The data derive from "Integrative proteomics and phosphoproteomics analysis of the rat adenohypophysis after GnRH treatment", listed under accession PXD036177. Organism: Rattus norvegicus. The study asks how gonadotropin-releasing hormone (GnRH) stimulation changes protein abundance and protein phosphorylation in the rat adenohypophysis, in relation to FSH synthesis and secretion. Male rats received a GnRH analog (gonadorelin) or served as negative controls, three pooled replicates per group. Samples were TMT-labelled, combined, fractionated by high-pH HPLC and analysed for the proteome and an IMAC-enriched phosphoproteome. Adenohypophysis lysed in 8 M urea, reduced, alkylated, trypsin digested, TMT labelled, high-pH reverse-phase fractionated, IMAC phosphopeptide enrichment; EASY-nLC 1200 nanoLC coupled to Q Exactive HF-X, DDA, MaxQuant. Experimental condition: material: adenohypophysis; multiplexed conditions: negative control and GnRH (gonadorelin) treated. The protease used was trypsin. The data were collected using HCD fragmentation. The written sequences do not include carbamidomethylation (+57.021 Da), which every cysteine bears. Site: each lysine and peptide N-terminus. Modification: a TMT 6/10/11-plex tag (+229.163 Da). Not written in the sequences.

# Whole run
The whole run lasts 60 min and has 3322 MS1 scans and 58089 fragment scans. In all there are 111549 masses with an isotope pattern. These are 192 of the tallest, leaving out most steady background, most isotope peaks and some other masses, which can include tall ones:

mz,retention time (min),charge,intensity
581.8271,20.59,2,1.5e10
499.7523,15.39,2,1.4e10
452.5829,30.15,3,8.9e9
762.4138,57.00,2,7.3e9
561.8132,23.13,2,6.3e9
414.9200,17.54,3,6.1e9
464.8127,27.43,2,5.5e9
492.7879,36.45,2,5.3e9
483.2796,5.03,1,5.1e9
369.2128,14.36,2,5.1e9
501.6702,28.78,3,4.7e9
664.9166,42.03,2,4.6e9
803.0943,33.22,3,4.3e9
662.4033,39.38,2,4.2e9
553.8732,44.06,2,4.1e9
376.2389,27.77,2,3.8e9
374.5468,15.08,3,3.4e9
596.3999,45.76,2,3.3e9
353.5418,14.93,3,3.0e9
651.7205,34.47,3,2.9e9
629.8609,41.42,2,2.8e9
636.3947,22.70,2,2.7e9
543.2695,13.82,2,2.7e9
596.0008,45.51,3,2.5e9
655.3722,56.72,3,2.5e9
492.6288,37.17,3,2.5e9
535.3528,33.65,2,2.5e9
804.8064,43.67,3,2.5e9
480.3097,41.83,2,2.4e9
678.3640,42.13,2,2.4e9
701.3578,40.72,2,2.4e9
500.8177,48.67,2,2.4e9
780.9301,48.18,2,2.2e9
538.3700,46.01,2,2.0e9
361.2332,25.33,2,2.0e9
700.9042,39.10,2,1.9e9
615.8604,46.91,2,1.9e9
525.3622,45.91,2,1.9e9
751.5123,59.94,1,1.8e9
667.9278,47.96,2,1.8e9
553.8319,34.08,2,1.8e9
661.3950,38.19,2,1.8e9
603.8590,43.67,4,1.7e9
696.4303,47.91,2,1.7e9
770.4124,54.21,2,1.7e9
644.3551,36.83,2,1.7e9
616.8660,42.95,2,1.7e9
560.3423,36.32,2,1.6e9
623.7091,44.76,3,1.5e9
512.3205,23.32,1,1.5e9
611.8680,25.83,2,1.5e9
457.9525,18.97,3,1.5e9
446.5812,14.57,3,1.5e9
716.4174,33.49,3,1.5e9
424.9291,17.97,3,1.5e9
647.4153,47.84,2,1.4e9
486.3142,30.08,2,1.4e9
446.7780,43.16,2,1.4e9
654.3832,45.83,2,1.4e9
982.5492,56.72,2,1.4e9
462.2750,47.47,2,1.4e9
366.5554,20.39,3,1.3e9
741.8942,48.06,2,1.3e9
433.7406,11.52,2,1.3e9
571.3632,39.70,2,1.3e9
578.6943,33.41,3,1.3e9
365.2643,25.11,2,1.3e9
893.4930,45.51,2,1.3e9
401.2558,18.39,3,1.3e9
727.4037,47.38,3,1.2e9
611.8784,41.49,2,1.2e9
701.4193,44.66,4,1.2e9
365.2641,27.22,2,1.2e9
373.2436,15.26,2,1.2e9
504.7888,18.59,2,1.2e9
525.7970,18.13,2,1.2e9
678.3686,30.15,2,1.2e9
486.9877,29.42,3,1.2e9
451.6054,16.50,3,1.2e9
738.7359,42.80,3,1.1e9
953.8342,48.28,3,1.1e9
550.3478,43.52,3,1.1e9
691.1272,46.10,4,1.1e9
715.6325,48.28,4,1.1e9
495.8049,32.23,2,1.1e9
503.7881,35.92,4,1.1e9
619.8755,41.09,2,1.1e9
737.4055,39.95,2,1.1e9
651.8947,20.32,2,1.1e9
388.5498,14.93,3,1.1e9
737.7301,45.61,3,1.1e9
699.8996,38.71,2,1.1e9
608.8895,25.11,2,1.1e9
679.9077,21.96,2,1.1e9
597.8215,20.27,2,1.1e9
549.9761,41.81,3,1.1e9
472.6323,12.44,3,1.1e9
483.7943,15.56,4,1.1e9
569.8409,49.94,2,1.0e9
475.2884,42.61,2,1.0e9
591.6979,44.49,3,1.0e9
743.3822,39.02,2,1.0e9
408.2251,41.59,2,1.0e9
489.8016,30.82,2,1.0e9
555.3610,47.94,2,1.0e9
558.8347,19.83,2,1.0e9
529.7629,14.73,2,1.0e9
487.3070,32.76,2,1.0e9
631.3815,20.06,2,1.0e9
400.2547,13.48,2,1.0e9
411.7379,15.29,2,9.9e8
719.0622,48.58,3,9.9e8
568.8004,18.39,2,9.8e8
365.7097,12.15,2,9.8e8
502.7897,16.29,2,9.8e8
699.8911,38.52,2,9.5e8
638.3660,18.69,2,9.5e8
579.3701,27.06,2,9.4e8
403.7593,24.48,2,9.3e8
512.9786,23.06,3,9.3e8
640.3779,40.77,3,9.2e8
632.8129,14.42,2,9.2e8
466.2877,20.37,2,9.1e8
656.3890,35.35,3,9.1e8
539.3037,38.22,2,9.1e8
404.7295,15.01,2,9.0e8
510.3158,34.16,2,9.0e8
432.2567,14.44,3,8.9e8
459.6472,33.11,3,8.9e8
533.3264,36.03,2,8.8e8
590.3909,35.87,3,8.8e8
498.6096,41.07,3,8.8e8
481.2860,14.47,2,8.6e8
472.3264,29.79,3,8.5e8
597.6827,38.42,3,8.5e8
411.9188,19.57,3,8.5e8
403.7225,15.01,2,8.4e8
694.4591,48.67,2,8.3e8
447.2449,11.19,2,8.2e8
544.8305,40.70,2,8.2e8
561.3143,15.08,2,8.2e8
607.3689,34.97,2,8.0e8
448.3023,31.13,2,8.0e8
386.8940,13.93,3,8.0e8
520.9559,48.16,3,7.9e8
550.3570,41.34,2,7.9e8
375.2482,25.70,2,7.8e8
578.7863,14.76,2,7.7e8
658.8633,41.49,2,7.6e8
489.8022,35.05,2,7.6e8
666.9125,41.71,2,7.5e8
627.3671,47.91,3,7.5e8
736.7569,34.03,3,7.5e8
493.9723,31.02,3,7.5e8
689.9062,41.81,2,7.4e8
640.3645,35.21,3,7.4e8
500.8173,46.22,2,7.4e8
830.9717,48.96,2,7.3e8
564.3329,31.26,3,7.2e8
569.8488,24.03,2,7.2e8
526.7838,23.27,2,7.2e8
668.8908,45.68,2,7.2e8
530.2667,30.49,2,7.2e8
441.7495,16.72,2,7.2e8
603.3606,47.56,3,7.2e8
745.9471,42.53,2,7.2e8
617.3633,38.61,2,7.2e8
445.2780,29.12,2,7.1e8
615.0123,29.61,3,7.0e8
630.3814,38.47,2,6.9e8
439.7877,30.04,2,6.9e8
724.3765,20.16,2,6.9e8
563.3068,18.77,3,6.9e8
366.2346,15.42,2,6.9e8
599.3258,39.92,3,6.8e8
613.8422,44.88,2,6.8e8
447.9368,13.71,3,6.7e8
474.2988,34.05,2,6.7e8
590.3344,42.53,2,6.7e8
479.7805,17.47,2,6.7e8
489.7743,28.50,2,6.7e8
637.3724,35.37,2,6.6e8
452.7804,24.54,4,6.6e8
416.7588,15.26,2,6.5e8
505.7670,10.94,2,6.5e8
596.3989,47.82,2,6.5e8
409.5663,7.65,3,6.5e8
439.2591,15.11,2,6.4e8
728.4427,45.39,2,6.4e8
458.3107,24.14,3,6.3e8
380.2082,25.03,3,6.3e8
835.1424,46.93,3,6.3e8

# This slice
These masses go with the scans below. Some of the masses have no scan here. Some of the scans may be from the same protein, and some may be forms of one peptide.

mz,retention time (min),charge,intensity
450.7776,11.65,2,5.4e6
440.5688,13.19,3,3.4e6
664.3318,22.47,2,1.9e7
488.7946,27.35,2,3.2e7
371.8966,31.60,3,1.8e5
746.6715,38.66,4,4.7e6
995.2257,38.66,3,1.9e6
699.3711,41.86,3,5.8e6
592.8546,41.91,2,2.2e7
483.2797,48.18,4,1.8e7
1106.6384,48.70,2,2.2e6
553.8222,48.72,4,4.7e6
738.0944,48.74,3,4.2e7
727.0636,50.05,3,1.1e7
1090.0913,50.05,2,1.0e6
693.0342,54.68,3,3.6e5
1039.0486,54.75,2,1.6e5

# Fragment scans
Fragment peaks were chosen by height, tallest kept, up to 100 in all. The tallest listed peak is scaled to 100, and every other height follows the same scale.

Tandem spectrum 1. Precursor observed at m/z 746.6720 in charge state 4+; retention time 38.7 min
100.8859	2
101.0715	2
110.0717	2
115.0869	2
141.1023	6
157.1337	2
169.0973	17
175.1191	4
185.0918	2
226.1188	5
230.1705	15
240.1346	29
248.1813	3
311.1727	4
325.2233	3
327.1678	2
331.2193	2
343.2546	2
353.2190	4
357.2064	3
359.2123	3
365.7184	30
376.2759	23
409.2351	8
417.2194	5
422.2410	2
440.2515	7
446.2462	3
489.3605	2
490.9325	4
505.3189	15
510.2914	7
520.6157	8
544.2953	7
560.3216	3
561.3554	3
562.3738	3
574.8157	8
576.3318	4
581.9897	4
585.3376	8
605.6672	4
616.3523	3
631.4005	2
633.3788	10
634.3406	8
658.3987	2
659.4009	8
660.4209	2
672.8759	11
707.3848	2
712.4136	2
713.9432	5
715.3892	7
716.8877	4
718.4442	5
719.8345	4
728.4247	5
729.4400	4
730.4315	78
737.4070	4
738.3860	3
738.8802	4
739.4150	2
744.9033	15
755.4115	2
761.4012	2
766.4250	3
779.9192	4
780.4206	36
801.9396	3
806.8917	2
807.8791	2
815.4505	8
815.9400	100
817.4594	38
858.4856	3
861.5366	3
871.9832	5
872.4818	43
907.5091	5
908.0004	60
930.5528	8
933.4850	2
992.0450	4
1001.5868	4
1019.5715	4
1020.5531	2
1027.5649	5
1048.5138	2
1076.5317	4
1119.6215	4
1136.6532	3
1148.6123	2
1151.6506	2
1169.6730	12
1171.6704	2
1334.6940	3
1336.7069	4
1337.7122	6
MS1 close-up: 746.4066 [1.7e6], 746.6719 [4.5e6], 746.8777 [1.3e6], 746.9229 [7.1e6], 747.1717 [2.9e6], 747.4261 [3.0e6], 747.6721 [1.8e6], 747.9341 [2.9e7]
Proposed peptide: TDKTDEPVSGAAIAPAALSPQEK
Reliability: secure
From: Tensin 1 (Tns1, A0A8I6A656)
Interpreted peaks:
ion	m/z
b12^2+	815.9400
y4	730.4315
b14^2+	908.0004
b13^2+	872.4818
y5	817.4594
b11^2+	780.4206
y4^2+	365.7184
internal APA	240.1346
y1	376.2759
internal AP	169.0973
b10^2+	744.9033
y2	505.3189
tag ion	230.1705
y9	1169.6730
b8^2+	672.8759
y3	633.3788
y6	930.5528
b6^2+	574.8157
y5^2+	409.2351
y9^2+	585.3376
internal PAALS	440.2515
b5^2+	510.2914
internal AP-CO	141.1023
internal PQ	226.1188
b17^2+	1027.5649
b5	1019.5715
internal APAA	311.1727
internal AIAP	353.2190
b16^2+	992.0450
y9-H2O^2+	576.3318
y7	1001.5868
y4-NH3^2+	357.2064
y3-NH3	616.3523
b2	446.2462
b6	1148.6123
b9-H2O^2+	707.3848
b1	331.2193
imm. Q	101.0715
internal SP	185.0918
y4-H2O	712.4136

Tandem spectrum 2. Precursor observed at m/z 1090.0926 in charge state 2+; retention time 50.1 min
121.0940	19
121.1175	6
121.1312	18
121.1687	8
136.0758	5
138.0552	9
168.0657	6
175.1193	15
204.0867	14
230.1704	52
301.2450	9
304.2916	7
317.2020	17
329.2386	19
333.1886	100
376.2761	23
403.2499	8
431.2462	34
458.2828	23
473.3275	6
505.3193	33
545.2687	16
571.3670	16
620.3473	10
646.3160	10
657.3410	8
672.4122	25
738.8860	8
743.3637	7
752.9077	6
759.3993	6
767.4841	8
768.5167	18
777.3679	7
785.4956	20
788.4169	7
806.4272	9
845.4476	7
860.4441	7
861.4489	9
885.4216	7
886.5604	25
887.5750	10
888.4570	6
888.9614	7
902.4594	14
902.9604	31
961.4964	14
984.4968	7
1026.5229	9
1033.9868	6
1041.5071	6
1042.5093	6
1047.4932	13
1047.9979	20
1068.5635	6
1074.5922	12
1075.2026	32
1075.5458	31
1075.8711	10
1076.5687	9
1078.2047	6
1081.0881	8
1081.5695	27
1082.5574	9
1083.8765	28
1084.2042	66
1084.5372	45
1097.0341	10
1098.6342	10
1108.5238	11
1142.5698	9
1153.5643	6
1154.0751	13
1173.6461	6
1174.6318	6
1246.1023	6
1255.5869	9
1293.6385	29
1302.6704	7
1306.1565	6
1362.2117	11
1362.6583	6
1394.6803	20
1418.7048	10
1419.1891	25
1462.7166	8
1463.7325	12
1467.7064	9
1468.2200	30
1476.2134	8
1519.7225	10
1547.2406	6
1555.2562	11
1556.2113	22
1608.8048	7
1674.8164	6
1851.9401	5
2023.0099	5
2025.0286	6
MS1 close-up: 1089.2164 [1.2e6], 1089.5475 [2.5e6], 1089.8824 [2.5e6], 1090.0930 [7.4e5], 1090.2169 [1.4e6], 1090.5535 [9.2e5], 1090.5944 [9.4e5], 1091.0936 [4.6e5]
Proposed peptide: VELTITPDFQWDEK
Reliability: secure
From: U5 small nuclear ribonucleoprotein 200 kDa helicase (Snrnp200, F1LNJ2)
Interpreted peaks:
ion	m/z
tag ion	230.1704
y2	505.3193
y8	1293.6385
y6	1081.5695
b4	672.4122
b6	886.5604
b2	458.2828
y1	376.2761
b5	785.4956
y9	1394.6803
b1	329.2386
b3	571.3670
b8	1098.6342
y3	620.3473
y12^2+	861.4489
a1	301.2450
y4	806.4272
prec-H2O^2+	1081.0881
b5-H2O	767.4841
y11	1608.8048
y4-H2O	788.4169

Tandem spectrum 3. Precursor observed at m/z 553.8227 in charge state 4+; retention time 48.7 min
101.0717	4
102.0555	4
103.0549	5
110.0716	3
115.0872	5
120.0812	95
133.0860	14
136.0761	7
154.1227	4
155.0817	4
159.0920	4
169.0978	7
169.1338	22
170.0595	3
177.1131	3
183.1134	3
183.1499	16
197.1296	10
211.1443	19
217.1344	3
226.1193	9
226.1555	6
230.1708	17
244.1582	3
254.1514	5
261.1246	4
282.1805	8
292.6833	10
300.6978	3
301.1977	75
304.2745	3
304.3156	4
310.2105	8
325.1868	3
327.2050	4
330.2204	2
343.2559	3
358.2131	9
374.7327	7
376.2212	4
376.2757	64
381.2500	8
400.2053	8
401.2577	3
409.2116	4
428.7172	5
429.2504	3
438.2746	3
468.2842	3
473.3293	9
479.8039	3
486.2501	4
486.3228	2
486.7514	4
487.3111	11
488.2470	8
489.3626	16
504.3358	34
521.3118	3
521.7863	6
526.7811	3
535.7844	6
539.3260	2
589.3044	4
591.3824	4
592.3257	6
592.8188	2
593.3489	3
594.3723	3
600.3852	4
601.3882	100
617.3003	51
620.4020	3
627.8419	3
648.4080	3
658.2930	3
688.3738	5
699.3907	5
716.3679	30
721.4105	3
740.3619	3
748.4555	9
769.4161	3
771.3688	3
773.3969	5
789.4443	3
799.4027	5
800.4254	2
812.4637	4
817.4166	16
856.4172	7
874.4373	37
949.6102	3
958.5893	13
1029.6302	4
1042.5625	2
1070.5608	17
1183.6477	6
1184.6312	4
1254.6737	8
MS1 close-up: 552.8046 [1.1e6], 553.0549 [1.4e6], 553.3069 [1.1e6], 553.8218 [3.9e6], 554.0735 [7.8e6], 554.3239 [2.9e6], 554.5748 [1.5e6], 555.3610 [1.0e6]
Proposed peptide: EEEVTGPVIAPLFPQK
Reliability: secure
From: U5 small nuclear ribonucleoprotein 200 kDa helicase (Snrnp200, F1LNJ2)
Interpreted peaks:
ion	m/z
y3	601.3882
imm. F	120.0812
y3^2+	301.1977
y1	376.2757
b3	617.3003
b6	874.4373
y2	504.3358
b4	716.3679
internal PV-CO	169.1338
internal PL	211.1443
b8	1070.5608
tag ion	230.1708
b5	817.4166
internal PL-CO	183.1499
y6	958.5893
y2-NH3	487.3111
internal PV	197.1296
y3-NH3^2+	292.6833
internal PQ	226.1193
y4	748.4555
internal PLF	358.2131
internal PVIA	381.2500
b10	1254.6737
internal IAP	282.1805
internal PVI	310.2105
y4^2+	374.7327
internal AP	169.0978
b6-H2O	856.4172
b9	1183.6477
b5-H2O	799.4027
internal GPV	254.1514
a4	688.3738
internal GP	155.0817
a3	589.3044
y7	1029.6302
imm. E	102.0555
imm. Q	101.0717
internal APLF	429.2504
y2-NH3^2+	244.1582
y6^2+	479.8039
a8	1042.5625
y2-H2O	486.3228

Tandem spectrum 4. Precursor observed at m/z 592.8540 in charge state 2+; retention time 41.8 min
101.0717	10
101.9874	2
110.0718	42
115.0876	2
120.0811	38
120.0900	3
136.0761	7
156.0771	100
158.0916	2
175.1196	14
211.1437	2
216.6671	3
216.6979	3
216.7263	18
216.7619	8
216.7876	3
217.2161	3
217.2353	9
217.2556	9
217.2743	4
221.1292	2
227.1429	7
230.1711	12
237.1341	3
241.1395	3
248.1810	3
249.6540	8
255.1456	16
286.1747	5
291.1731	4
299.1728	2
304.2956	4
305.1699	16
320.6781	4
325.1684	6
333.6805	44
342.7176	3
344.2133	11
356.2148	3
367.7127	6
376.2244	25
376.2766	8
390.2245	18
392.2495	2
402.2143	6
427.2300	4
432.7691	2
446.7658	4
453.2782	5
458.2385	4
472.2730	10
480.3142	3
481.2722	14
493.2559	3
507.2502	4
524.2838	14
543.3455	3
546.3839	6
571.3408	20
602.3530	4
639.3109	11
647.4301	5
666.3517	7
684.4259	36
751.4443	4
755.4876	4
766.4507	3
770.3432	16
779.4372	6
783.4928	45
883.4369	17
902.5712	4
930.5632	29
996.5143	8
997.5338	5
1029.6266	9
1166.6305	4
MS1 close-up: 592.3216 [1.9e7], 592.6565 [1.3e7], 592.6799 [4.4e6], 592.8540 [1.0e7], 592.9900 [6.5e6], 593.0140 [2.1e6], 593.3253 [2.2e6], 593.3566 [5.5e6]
Proposed peptide: NQVLVFVH
Reliability: secure
From: U5 small nuclear ribonucleoprotein 200 kDa helicase (Snrnp200, F1LNJ2)
Interpreted peaks:
ion	m/z
y1	156.0771
b5	783.4928
imm. H	110.0718
imm. F	120.0811
b4	684.4259
b6	930.5632
b3	571.3408
y2	255.1456
tag ion	230.1711
b1	344.2133
b2	472.2730
imm. Q	101.0717
b7	1029.6266
y3	402.2143
a6	902.5712
y2-H2O	237.1341
a3	543.3455

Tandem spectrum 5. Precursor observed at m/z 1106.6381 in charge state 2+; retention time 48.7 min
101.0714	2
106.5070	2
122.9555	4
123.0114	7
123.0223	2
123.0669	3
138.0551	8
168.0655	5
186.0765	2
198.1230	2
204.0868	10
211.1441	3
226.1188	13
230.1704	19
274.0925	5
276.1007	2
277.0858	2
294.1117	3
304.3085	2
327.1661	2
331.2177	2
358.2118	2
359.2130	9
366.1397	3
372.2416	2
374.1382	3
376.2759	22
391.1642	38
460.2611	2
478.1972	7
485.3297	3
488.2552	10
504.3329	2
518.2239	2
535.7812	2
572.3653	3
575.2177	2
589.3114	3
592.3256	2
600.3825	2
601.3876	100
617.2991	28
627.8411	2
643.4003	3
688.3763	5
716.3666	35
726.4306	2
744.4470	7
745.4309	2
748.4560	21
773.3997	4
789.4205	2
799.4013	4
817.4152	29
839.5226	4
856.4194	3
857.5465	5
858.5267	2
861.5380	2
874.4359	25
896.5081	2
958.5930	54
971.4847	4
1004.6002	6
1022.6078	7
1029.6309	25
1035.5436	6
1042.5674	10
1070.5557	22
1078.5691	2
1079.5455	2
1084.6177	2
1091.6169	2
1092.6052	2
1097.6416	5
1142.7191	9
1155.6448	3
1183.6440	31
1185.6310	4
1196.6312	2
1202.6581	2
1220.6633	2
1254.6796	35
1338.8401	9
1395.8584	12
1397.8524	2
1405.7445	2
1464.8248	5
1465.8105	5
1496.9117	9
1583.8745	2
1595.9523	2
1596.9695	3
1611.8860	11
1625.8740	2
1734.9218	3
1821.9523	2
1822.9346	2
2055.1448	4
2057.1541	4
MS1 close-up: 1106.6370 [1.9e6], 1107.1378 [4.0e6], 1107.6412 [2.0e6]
Same neutral mass as scan 3, in a different charge state and at about the same time. The peaks in common include that scan's b9, b10, y1, y2, y3, y4, y6 and y7.
Proposed peptide: EEEVTGPVIAPLFPQK
Reliability: secure
From: U5 small nuclear ribonucleoprotein 200 kDa helicase (Snrnp200, F1LNJ2)
Interpreted peaks:
ion	m/z
y3	601.3876
y6	958.5930
b4	716.3666
b10	1254.6796
b9	1183.6440
b5	817.4152
b3	617.2991
b6	874.4359
y7	1029.6309
b8	1070.5557
y1	376.2759
y4	748.4560
tag ion	230.1704
internal PQ	226.1188
y11	1395.8584
b13	1611.8860
b2	488.2552
a8	1042.5674
y12	1496.9117
y10	1338.8401
b1	359.2130
y8	1142.7191
b12	1464.8248
a4	688.3763
b7	971.4847
b5-H2O	799.4013
a9	1155.6448
b6-H2O	856.4194
internal PL	211.1441
a1	331.2177
a5	789.4205
y2	504.3329
y5	861.5380
internal PLF	358.2118
a2	460.2611
internal PQ-CO	198.1230
imm. Q	101.0714

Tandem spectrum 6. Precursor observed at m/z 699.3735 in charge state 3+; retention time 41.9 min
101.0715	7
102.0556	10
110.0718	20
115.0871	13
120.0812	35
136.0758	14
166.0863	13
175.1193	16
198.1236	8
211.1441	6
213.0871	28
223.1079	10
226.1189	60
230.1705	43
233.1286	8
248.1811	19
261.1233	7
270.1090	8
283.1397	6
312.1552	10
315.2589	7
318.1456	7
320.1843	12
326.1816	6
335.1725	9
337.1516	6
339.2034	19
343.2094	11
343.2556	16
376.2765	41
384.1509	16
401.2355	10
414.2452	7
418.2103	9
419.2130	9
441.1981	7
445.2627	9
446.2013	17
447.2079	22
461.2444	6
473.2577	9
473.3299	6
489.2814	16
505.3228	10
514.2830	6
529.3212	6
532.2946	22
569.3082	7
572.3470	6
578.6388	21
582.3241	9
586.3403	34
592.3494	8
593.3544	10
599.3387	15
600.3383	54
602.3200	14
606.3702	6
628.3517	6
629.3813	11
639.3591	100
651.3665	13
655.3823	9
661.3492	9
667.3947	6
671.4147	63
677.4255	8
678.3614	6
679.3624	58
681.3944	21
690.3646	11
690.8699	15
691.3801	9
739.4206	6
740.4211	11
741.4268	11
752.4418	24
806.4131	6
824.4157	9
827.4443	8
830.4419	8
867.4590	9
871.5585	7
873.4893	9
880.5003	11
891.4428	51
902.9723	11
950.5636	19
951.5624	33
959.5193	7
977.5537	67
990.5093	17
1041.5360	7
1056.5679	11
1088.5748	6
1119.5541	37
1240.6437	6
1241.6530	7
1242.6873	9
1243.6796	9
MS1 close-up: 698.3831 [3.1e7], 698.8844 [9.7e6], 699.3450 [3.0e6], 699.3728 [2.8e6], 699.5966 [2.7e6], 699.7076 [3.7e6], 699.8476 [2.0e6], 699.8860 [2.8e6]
Proposed peptide: SQSFPDVEPQLPQAPAR
Reliability: secure
From: Tensin 1 (Tns1, A0A8I6A656)
Interpreted peaks:
ion	m/z
y6	639.3591
y9	977.5537
b4	679.3624
b6	891.4428
tag ion	230.1705
b8	1119.5541
imm. F	120.0812
y7	752.4418
b3	532.2946
internal PQL	339.2034
b7	990.5093
y9^2+	489.2814
y1	175.1193
a4	651.3665
y6^2+	320.1843
y8	880.5003
y3	343.2094
imm. E	102.0556
internal PDV	312.1552
b2	445.2627
b4-H2O	661.3492
internal PDVE	441.1981
imm. Q	101.0715
y4	414.2452
b3-H2O	514.2830
y3-NH3	326.1816

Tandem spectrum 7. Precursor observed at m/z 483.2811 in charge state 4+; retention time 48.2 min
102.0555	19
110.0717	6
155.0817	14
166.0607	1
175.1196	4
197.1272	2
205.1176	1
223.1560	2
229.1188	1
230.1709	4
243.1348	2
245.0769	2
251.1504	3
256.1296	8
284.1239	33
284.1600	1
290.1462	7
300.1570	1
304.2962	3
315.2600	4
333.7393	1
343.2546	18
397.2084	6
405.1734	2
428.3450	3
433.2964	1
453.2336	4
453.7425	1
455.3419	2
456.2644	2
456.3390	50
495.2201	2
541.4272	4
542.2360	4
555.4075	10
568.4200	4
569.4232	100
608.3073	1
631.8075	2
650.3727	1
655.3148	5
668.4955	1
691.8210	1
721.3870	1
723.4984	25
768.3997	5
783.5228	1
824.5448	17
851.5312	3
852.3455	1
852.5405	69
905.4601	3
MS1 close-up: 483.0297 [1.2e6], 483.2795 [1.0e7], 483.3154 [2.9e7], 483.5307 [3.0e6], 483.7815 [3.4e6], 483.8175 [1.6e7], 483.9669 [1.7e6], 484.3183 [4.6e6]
Proposed peptide: LIVLDEIHLLHDDR
Reliability: secure
From: U5 small nuclear ribonucleoprotein 200 kDa helicase (Snrnp200, F1LNJ2)
Interpreted peaks:
ion	m/z
b2	456.3390
imm. E	102.0555
b1	343.2546
b3	555.4075
y2	290.1462
imm. H	110.0717
y5	655.3148
y6	768.3997
tag ion	230.1709
y4	542.2360
y7^2+	453.2336
y1	175.1196
a1	315.2600
y7	905.4601
a2	428.3450
y10^2+	631.8075
internal DEIH	495.2201
y3	405.1734
b4	668.4955
b5	783.5228

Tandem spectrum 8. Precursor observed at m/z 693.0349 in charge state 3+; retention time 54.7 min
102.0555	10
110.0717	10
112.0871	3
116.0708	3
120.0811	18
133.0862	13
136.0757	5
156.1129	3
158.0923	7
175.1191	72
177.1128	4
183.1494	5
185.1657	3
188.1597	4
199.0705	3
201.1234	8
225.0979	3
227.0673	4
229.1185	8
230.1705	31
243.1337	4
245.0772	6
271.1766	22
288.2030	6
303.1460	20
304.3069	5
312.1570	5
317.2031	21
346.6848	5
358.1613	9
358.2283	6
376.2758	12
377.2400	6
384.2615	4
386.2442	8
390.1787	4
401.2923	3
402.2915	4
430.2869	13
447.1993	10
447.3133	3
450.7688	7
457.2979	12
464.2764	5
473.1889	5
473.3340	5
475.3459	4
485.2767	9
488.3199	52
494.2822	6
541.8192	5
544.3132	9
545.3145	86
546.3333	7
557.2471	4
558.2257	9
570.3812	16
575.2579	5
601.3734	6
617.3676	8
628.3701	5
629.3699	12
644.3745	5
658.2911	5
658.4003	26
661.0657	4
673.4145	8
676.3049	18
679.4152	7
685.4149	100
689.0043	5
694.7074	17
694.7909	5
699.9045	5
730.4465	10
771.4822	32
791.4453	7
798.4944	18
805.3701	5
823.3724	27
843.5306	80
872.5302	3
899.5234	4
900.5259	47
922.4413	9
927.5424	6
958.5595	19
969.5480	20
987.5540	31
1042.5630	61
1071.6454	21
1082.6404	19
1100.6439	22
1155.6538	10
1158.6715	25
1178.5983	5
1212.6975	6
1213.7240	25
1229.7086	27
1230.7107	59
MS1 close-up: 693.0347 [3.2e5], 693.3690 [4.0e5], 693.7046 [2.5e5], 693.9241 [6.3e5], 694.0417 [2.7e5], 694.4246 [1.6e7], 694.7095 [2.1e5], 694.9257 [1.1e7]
Proposed peptide: QVLDLEDLVFTQGSHF
Reliability: secure
From: U5 small nuclear ribonucleoprotein 200 kDa helicase (Snrnp200, F1LNJ2)
Interpreted peaks:
ion	m/z
b4	685.4149
b7	1042.5630
tag ion	230.1705
y7	823.3724
y2	303.1460
imm. F	120.0811
b5	798.4944
y6	676.3049
b3	570.3812
b2	457.2979
b8	1155.6538
imm. E	102.0555
y4	447.1993
imm. H	110.0717
y5-NH3	558.2257
internal DLE	358.1613
y8	922.4413
b6	927.5424
b1	358.2283
y7-H2O	805.3701
y6-H2O	658.2911
y5	575.2579
internal DLED	473.1889
y5-H2O	557.2471
y3	390.1787

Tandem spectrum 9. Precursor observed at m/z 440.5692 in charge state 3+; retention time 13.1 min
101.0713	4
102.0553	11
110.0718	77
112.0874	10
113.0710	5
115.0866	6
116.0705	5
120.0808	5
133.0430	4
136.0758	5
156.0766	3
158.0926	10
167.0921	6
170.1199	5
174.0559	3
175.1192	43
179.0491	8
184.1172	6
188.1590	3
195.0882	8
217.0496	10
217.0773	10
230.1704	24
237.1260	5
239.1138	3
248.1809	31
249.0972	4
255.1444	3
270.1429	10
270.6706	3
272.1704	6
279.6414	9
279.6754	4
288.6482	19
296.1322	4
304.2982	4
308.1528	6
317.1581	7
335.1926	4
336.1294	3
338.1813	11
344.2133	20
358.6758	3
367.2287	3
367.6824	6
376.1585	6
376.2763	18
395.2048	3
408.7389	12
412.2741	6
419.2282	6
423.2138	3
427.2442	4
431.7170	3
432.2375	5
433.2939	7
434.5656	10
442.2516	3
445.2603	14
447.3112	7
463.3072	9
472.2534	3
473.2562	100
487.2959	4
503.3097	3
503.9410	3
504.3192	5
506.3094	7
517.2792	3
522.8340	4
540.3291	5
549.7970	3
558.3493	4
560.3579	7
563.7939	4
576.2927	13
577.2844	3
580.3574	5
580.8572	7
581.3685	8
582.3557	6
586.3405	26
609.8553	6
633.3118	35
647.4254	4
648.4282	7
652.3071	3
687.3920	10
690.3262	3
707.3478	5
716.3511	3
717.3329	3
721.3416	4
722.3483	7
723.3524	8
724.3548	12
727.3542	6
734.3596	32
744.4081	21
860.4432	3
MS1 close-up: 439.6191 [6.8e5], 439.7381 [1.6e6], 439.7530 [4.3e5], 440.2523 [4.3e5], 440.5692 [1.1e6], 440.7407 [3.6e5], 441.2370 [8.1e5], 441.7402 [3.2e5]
Proposed peptide: NEITGHTYR
Reliability: secure
From: DENN domain containing 5B (Dennd5b, A0A8I5ZYN4)
Interpreted peaks:
ion	m/z
b2	473.2562
imm. H	110.0718
y1	175.1192
y5	633.3118
y6	734.3596
b3	586.3405
tag ion	230.1704
b5	744.4081
b1	344.2133
y4^2+	288.6482
a2	445.2603
y4	576.2927
y2	338.1813
imm. E	102.0553
imm. R-NH3	112.0874
y1-NH3	158.0926
prec-H2O^3+	434.5656
b4	687.3920
y4-H2O^2+	279.6414
internal GH	195.0882
y5^2+	317.1581
y5-H2O^2+	308.1528
internal GH-CO	167.0921
y6^2+	367.6824
imm. Y	136.0758
b6-H2O^2+	432.2375
a3	558.3493
y6-NH3	717.3329
y6-H2O	716.3511
y6-H2O^2+	358.6758
internal HT	239.1138

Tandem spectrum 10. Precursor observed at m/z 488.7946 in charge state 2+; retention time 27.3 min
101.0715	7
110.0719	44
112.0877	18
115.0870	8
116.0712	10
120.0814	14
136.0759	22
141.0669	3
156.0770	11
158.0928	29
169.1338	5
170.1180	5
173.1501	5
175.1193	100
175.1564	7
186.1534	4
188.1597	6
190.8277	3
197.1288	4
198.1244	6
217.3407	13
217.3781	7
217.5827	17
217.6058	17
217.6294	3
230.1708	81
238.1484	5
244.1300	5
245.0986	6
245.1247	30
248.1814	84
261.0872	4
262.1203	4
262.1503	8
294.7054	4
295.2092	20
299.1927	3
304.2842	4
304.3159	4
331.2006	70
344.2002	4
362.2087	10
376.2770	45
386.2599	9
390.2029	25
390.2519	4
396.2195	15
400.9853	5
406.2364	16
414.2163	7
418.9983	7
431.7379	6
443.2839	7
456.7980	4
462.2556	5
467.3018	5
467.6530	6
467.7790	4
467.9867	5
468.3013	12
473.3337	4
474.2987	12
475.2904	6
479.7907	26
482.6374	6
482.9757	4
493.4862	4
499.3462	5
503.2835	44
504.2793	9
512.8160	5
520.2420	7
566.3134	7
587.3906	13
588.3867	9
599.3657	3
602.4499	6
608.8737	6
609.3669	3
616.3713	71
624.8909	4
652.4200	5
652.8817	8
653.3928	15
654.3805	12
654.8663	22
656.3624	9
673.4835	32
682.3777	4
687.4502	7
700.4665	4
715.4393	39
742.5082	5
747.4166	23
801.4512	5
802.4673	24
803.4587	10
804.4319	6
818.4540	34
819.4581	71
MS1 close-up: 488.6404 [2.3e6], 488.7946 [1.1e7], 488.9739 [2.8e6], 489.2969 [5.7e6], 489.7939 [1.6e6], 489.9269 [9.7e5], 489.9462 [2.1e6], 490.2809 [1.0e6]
Proposed peptide: MLAAVSR
Reliability: probable
From: Pyruvate dehydrogenase E1 component subunit alpha, somatic form, mitochondrial (Pdha1, P26284)
Interpreted peaks:
ion	m/z
y1	175.1193
tag ion	230.1708
b4	616.3713
b5	715.4393
y2-NH3	245.1247
y1-NH3	158.0928
prec-H2O^2+	479.7907
b6	802.4673
imm. R-NH3	112.0877
b2	474.2987
y2	262.1503

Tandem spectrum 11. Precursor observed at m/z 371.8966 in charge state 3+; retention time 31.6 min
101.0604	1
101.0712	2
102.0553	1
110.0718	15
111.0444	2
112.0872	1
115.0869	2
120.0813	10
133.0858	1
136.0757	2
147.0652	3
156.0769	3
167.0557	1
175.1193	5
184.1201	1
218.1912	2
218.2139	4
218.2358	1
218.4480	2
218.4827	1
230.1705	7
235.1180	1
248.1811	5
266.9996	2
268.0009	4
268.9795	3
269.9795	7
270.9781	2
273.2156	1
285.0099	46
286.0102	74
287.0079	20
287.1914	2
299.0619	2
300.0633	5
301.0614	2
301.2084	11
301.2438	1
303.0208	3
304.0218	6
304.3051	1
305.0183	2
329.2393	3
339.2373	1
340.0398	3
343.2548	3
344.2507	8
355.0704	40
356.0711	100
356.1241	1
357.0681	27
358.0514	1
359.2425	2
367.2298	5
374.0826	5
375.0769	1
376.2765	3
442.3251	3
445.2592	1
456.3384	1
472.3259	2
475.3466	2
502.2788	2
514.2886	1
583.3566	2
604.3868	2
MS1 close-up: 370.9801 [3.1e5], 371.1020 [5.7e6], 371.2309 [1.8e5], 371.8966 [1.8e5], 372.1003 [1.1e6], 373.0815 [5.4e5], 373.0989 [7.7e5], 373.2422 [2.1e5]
Proposed peptide: HFQLALR
Reliability: uncertain
From: [histone H3]-trimethyl-L-lysine(27) demethylase (Uty, A0A8I5ZTM6), if the peptide is right
Interpreted peaks:
ion	m/z
imm. H	110.0718
imm. F	120.0813
tag ion	230.1705
b1	367.2298
y1	175.1193
y4	472.3259
imm. Q	101.0712
y5-NH3	583.3566
y3	359.2425
b1^2+	184.1201
a1	339.2373
imm. R-NH3	112.0872

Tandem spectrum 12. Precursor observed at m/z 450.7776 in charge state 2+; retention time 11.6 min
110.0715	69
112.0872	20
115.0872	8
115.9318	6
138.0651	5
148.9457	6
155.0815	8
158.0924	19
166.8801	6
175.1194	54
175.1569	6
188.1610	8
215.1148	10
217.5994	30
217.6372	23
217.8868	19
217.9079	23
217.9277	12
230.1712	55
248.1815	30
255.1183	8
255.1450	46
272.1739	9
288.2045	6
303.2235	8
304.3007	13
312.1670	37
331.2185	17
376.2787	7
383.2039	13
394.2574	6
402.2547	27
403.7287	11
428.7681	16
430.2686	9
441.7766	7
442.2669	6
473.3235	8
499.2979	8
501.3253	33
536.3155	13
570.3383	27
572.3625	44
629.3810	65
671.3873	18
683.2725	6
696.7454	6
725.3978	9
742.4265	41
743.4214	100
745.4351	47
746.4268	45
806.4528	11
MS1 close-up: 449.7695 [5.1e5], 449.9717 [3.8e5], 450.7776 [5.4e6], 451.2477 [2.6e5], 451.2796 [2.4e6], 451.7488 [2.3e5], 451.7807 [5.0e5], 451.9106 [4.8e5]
Proposed peptide: TAVAGPR
Reliability: secure
From: Tensin 1 (Tns1, A0A8I6A656)
Interpreted peaks:
ion	m/z
b5	629.3810
tag ion	230.1712
y1	175.1194
y2-NH3	255.1450
b4	572.3625
y3-NH3	312.1670
b3	501.3253
b2	402.2547
y6	570.3383
imm. R-NH3	112.0872
y1-NH3	158.0924
b1	331.2185
y4-NH3	383.2039
y2	272.1739
a3	473.3235
a1	303.2235
y5	499.2979
prec-H2O^2+	441.7766
prec-NH3^2+	442.2669

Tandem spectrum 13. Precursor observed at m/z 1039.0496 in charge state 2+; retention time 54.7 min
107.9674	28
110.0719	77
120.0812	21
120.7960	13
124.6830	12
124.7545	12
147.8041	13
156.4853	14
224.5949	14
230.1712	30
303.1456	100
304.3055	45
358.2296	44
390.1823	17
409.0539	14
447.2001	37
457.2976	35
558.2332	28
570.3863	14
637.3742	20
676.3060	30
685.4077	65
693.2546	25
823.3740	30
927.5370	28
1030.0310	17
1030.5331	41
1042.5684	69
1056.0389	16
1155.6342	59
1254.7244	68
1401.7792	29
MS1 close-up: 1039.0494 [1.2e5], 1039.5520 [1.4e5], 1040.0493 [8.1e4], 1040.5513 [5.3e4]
Same neutral mass as scan 8, in a different charge state and at about the same time. Shared peaks include scan 8's b6, b7, b8, y2, y3, y4, y6 and y7.
Proposed peptide: QVLDLEDLVFTQGSHF
Reliability: secure
From: U5 small nuclear ribonucleoprotein 200 kDa helicase (Snrnp200, F1LNJ2)
Interpreted peaks:
ion	m/z
y2	303.1456
imm. H	110.0719
b7	1042.5684
b9	1254.7244
b4	685.4077
b8	1155.6342
b1	358.2296
prec-NH3^2+	1030.5331
y4	447.2001
b2	457.2976
y6	676.3060
y7	823.3740
tag ion	230.1712
b10	1401.7792
b6	927.5370
y5-NH3	558.2332
imm. F	120.0812
y3	390.1823
prec-H2O^2+	1030.0310
b3	570.3863

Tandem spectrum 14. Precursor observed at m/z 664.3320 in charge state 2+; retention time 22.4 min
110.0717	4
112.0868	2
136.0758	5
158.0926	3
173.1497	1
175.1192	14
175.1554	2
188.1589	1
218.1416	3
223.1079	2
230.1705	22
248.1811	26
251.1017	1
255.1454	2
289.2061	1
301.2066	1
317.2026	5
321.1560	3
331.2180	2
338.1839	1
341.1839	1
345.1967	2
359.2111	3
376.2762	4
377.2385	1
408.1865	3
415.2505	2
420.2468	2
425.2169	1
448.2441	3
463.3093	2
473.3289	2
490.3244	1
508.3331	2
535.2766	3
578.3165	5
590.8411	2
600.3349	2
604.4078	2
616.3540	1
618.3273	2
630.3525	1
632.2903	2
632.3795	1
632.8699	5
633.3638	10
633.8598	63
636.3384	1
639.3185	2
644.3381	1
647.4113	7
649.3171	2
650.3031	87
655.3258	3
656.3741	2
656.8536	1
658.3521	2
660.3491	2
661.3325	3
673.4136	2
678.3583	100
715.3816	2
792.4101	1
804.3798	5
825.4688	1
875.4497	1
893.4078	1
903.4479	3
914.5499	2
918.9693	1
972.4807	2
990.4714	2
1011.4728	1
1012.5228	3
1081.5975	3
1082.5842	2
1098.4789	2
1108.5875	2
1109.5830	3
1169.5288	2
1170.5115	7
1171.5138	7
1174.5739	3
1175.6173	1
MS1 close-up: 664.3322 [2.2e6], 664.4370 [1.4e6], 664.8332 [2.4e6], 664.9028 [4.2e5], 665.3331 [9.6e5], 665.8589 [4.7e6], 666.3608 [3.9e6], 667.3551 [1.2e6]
Proposed peptide: SMSDPGVSYR
Reliability: secure
From: Pyruvate dehydrogenase E1 component subunit alpha, somatic form, mitochondrial (Pdha1, P26284)
Interpreted peaks:
ion	m/z
y6	678.3583
b4	650.3031
tag ion	230.1705
y1	175.1192
b1	317.2026
b6	804.3798
imm. Y	136.0758
y6-NH3	661.3325
y1-NH3	158.0926
b3	535.2766
b7	903.4479
y3-NH3	408.1865
prec-H2O^2+	655.3258
y2-NH3	321.1560
b2	448.2441
internal SY-CO	223.1079
b8	990.4714
b4-H2O	632.2903
y6-H2O	660.3491
imm. R-NH3	112.0868
a2	420.2468
a7	875.4497
a1	289.2061
internal SY	251.1017
internal PGVS	341.1839
y3	425.2169
y2	338.1839

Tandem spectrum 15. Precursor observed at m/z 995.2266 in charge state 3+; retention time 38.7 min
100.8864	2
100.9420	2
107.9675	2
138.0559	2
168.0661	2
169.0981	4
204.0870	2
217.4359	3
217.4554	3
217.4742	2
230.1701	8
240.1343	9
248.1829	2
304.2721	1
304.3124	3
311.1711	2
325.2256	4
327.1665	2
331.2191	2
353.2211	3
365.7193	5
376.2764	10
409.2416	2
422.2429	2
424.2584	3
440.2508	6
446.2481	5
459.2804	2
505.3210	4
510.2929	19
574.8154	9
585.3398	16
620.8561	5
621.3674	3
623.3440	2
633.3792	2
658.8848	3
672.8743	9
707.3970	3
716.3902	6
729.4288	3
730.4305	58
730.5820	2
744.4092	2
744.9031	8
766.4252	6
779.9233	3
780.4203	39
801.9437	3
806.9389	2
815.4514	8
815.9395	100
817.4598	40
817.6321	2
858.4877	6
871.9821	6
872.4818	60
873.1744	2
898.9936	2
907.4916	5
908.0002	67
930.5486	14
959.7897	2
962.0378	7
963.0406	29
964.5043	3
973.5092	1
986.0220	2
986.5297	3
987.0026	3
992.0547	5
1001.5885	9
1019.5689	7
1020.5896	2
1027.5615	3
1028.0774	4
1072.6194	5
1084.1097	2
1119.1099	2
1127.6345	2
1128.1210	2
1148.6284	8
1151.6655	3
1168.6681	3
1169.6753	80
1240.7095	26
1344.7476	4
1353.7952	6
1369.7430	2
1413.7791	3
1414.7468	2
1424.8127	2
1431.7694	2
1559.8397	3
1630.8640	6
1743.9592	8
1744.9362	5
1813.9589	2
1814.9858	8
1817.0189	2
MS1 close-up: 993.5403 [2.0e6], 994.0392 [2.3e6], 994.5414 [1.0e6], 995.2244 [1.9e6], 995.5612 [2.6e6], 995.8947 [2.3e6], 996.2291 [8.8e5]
The same neutral mass as scan 1, in a different charge state and at about the same time. The peaks in common include that scan's y4, y4^2+, y5, y5^2+, y6, y7, y9 and y9^2+.
Proposed peptide: TDKTDEPVSGAAIAPAALSPQEK
Reliability: secure
From: Tensin 1 (Tns1, A0A8I6A656)
Interpreted peaks:
ion	m/z
b12^2+	815.9395
y9	1169.6753
b14^2+	908.0002
b13^2+	872.4818
y4	730.4305
y5	817.4598
b11^2+	780.4203
y10	1240.7095
b5^2+	510.2929
y9^2+	585.3398
y6	930.5486
y1	376.2764
b8^2+	672.8743
y7	1001.5885
internal APA	240.1343
b6^2+	574.8154
b10^2+	744.9031
b14	1814.9858
b6	1148.6284
tag ion	230.1701
b13	1743.9592
b5	1019.5689
b9^2+	716.3902
internal PAALS	440.2508
y11	1353.7952
b12	1630.8640
y4^2+	365.7193
b2	446.2481
y10^2+	620.8561
b16^2+	992.0547
y8	1072.6194
y2	505.3210
internal AP	169.0981
b8	1344.7476
internal AIAP	353.2211
b17^2+	1027.5615
b9-H2O	1413.7791
b9-H2O^2+	707.3970
y9-H2O	1151.6655
b11	1559.8397
b14-H2O^2+	898.9936
y5^2+	409.2416
b7^2+	623.3440
b18^2+	1084.1097
internal APAA	311.1711
b1	331.2191
y3	633.3792
b19^2+	1127.6345
y12	1424.8127
b9	1431.7694
b19-NH3^2+	1119.1099
b9-NH3	1414.7468
b12-H2O^2+	806.9389

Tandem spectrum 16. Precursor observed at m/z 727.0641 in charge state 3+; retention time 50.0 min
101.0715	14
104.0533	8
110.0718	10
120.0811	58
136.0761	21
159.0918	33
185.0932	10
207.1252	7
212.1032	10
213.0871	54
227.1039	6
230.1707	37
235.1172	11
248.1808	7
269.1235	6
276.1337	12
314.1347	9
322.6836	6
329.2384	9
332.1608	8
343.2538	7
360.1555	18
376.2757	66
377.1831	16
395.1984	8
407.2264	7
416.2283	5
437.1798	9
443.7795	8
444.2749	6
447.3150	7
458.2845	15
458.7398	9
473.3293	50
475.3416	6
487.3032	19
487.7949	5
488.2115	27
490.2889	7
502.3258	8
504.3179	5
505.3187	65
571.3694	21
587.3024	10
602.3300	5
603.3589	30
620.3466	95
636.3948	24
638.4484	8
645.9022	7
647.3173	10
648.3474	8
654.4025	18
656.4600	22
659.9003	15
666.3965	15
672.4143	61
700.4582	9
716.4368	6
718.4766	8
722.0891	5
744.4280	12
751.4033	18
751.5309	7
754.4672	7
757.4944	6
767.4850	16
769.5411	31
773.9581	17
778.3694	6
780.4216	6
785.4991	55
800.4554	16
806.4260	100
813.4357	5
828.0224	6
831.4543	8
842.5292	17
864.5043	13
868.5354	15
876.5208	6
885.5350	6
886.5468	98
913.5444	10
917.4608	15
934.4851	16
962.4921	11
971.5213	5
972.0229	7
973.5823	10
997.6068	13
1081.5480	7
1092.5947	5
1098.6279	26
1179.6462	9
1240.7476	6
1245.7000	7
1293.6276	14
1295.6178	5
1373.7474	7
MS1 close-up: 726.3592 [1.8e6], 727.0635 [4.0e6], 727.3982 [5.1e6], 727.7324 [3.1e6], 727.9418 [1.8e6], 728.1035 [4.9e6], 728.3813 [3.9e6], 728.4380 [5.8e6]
Same neutral mass as scan 2, at another charge and at about the same time. Recurring here: scan 2's b6, b8, y1, y2, y3, y4, y6 and y8.
Proposed peptide: VELTITPDFQWDEK
Reliability: secure
From: U5 small nuclear ribonucleoprotein 200 kDa helicase (Snrnp200, F1LNJ2)
Interpreted peaks:
ion	m/z
y4	806.4260
b6	886.5468
y3	620.3466
y1	376.2757
y2	505.3187
b4	672.4143
imm. F	120.0811
b5	785.4991
internal PD	213.0871
tag ion	230.1707
imm. W	159.0918
internal PDFQ	488.2115
b8	1098.6279
b3	571.3694
y2-H2O	487.3032
b4-H2O	654.4025
internal PDF	360.1555
b5-H2O	767.4850
y5	934.4851
y5-NH3	917.4608
b2	458.2845
b6-H2O	868.5354
y8	1293.6276
imm. Q	101.0715
internal FQ	276.1337
y8^2+	647.3173
internal PD-CO	185.0932
y5-H2O^2+	458.7398
internal TPD	314.1347
b1	329.2384
y4-NH3^2+	395.1984
b9	1245.7000
y6	1081.5480
b10	1373.7474
y3-H2O	602.3300

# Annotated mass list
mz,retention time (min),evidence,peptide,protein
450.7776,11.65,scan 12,TAVAGPR,Tns1
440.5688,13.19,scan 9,NEITGHTYR,Dennd5b
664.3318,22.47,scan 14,SMSDPGVSYR,Pdha1
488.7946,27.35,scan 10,MLAAVSR,Pdha1
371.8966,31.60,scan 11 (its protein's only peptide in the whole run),HFQLALR (uncertain),"Uty, if the peptide is right (rests on one peptide)"
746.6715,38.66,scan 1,TDKTDEPVSGAAIAPAALSPQEK,Tns1
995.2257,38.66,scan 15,TDKTDEPVSGAAIAPAALSPQEK,Tns1
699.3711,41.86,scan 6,SQSFPDVEPQLPQAPAR,Tns1
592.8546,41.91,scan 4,NQVLVFVH,Snrnp200
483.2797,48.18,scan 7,LIVLDEIHLLHDDR,Snrnp200
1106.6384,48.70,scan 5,EEEVTGPVIAPLFPQK,Snrnp200
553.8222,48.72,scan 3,EEEVTGPVIAPLFPQK,Snrnp200
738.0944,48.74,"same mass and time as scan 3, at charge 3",EEEVTGPVIAPLFPQK,Snrnp200
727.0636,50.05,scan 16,VELTITPDFQWDEK,Snrnp200
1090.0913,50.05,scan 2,VELTITPDFQWDEK,Snrnp200
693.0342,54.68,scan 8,QVLDLEDLVFTQGSHF,Snrnp200
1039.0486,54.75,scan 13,QVLDLEDLVFTQGSHF,Snrnp200

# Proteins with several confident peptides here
- Scans 1, 6, 12 and 15: 3 peptides of Tensin 1 (Tns1, A0A8I6A656). These scans cover residues 588-610, 792-808 and 1213-1219 of its 1916 residues.
- Scans 2, 3, 4, 5, 7, 8, 13 and 16: 5 peptides of U5 small nuclear ribonucleoprotein 200 kDa helicase (Snrnp200, F1LNJ2). These scans cover residues 407-422, 611-624, 719-726, 1200-1213 and 2047-2062 of its 2139 residues.
- Scans 10 and 14: 2 peptides of Pyruvate dehydrogenase E1 component subunit alpha, somatic form, mitochondrial (Pdha1, P26284). These scans cover residues 4-10 and 293-302 of its 390 residues.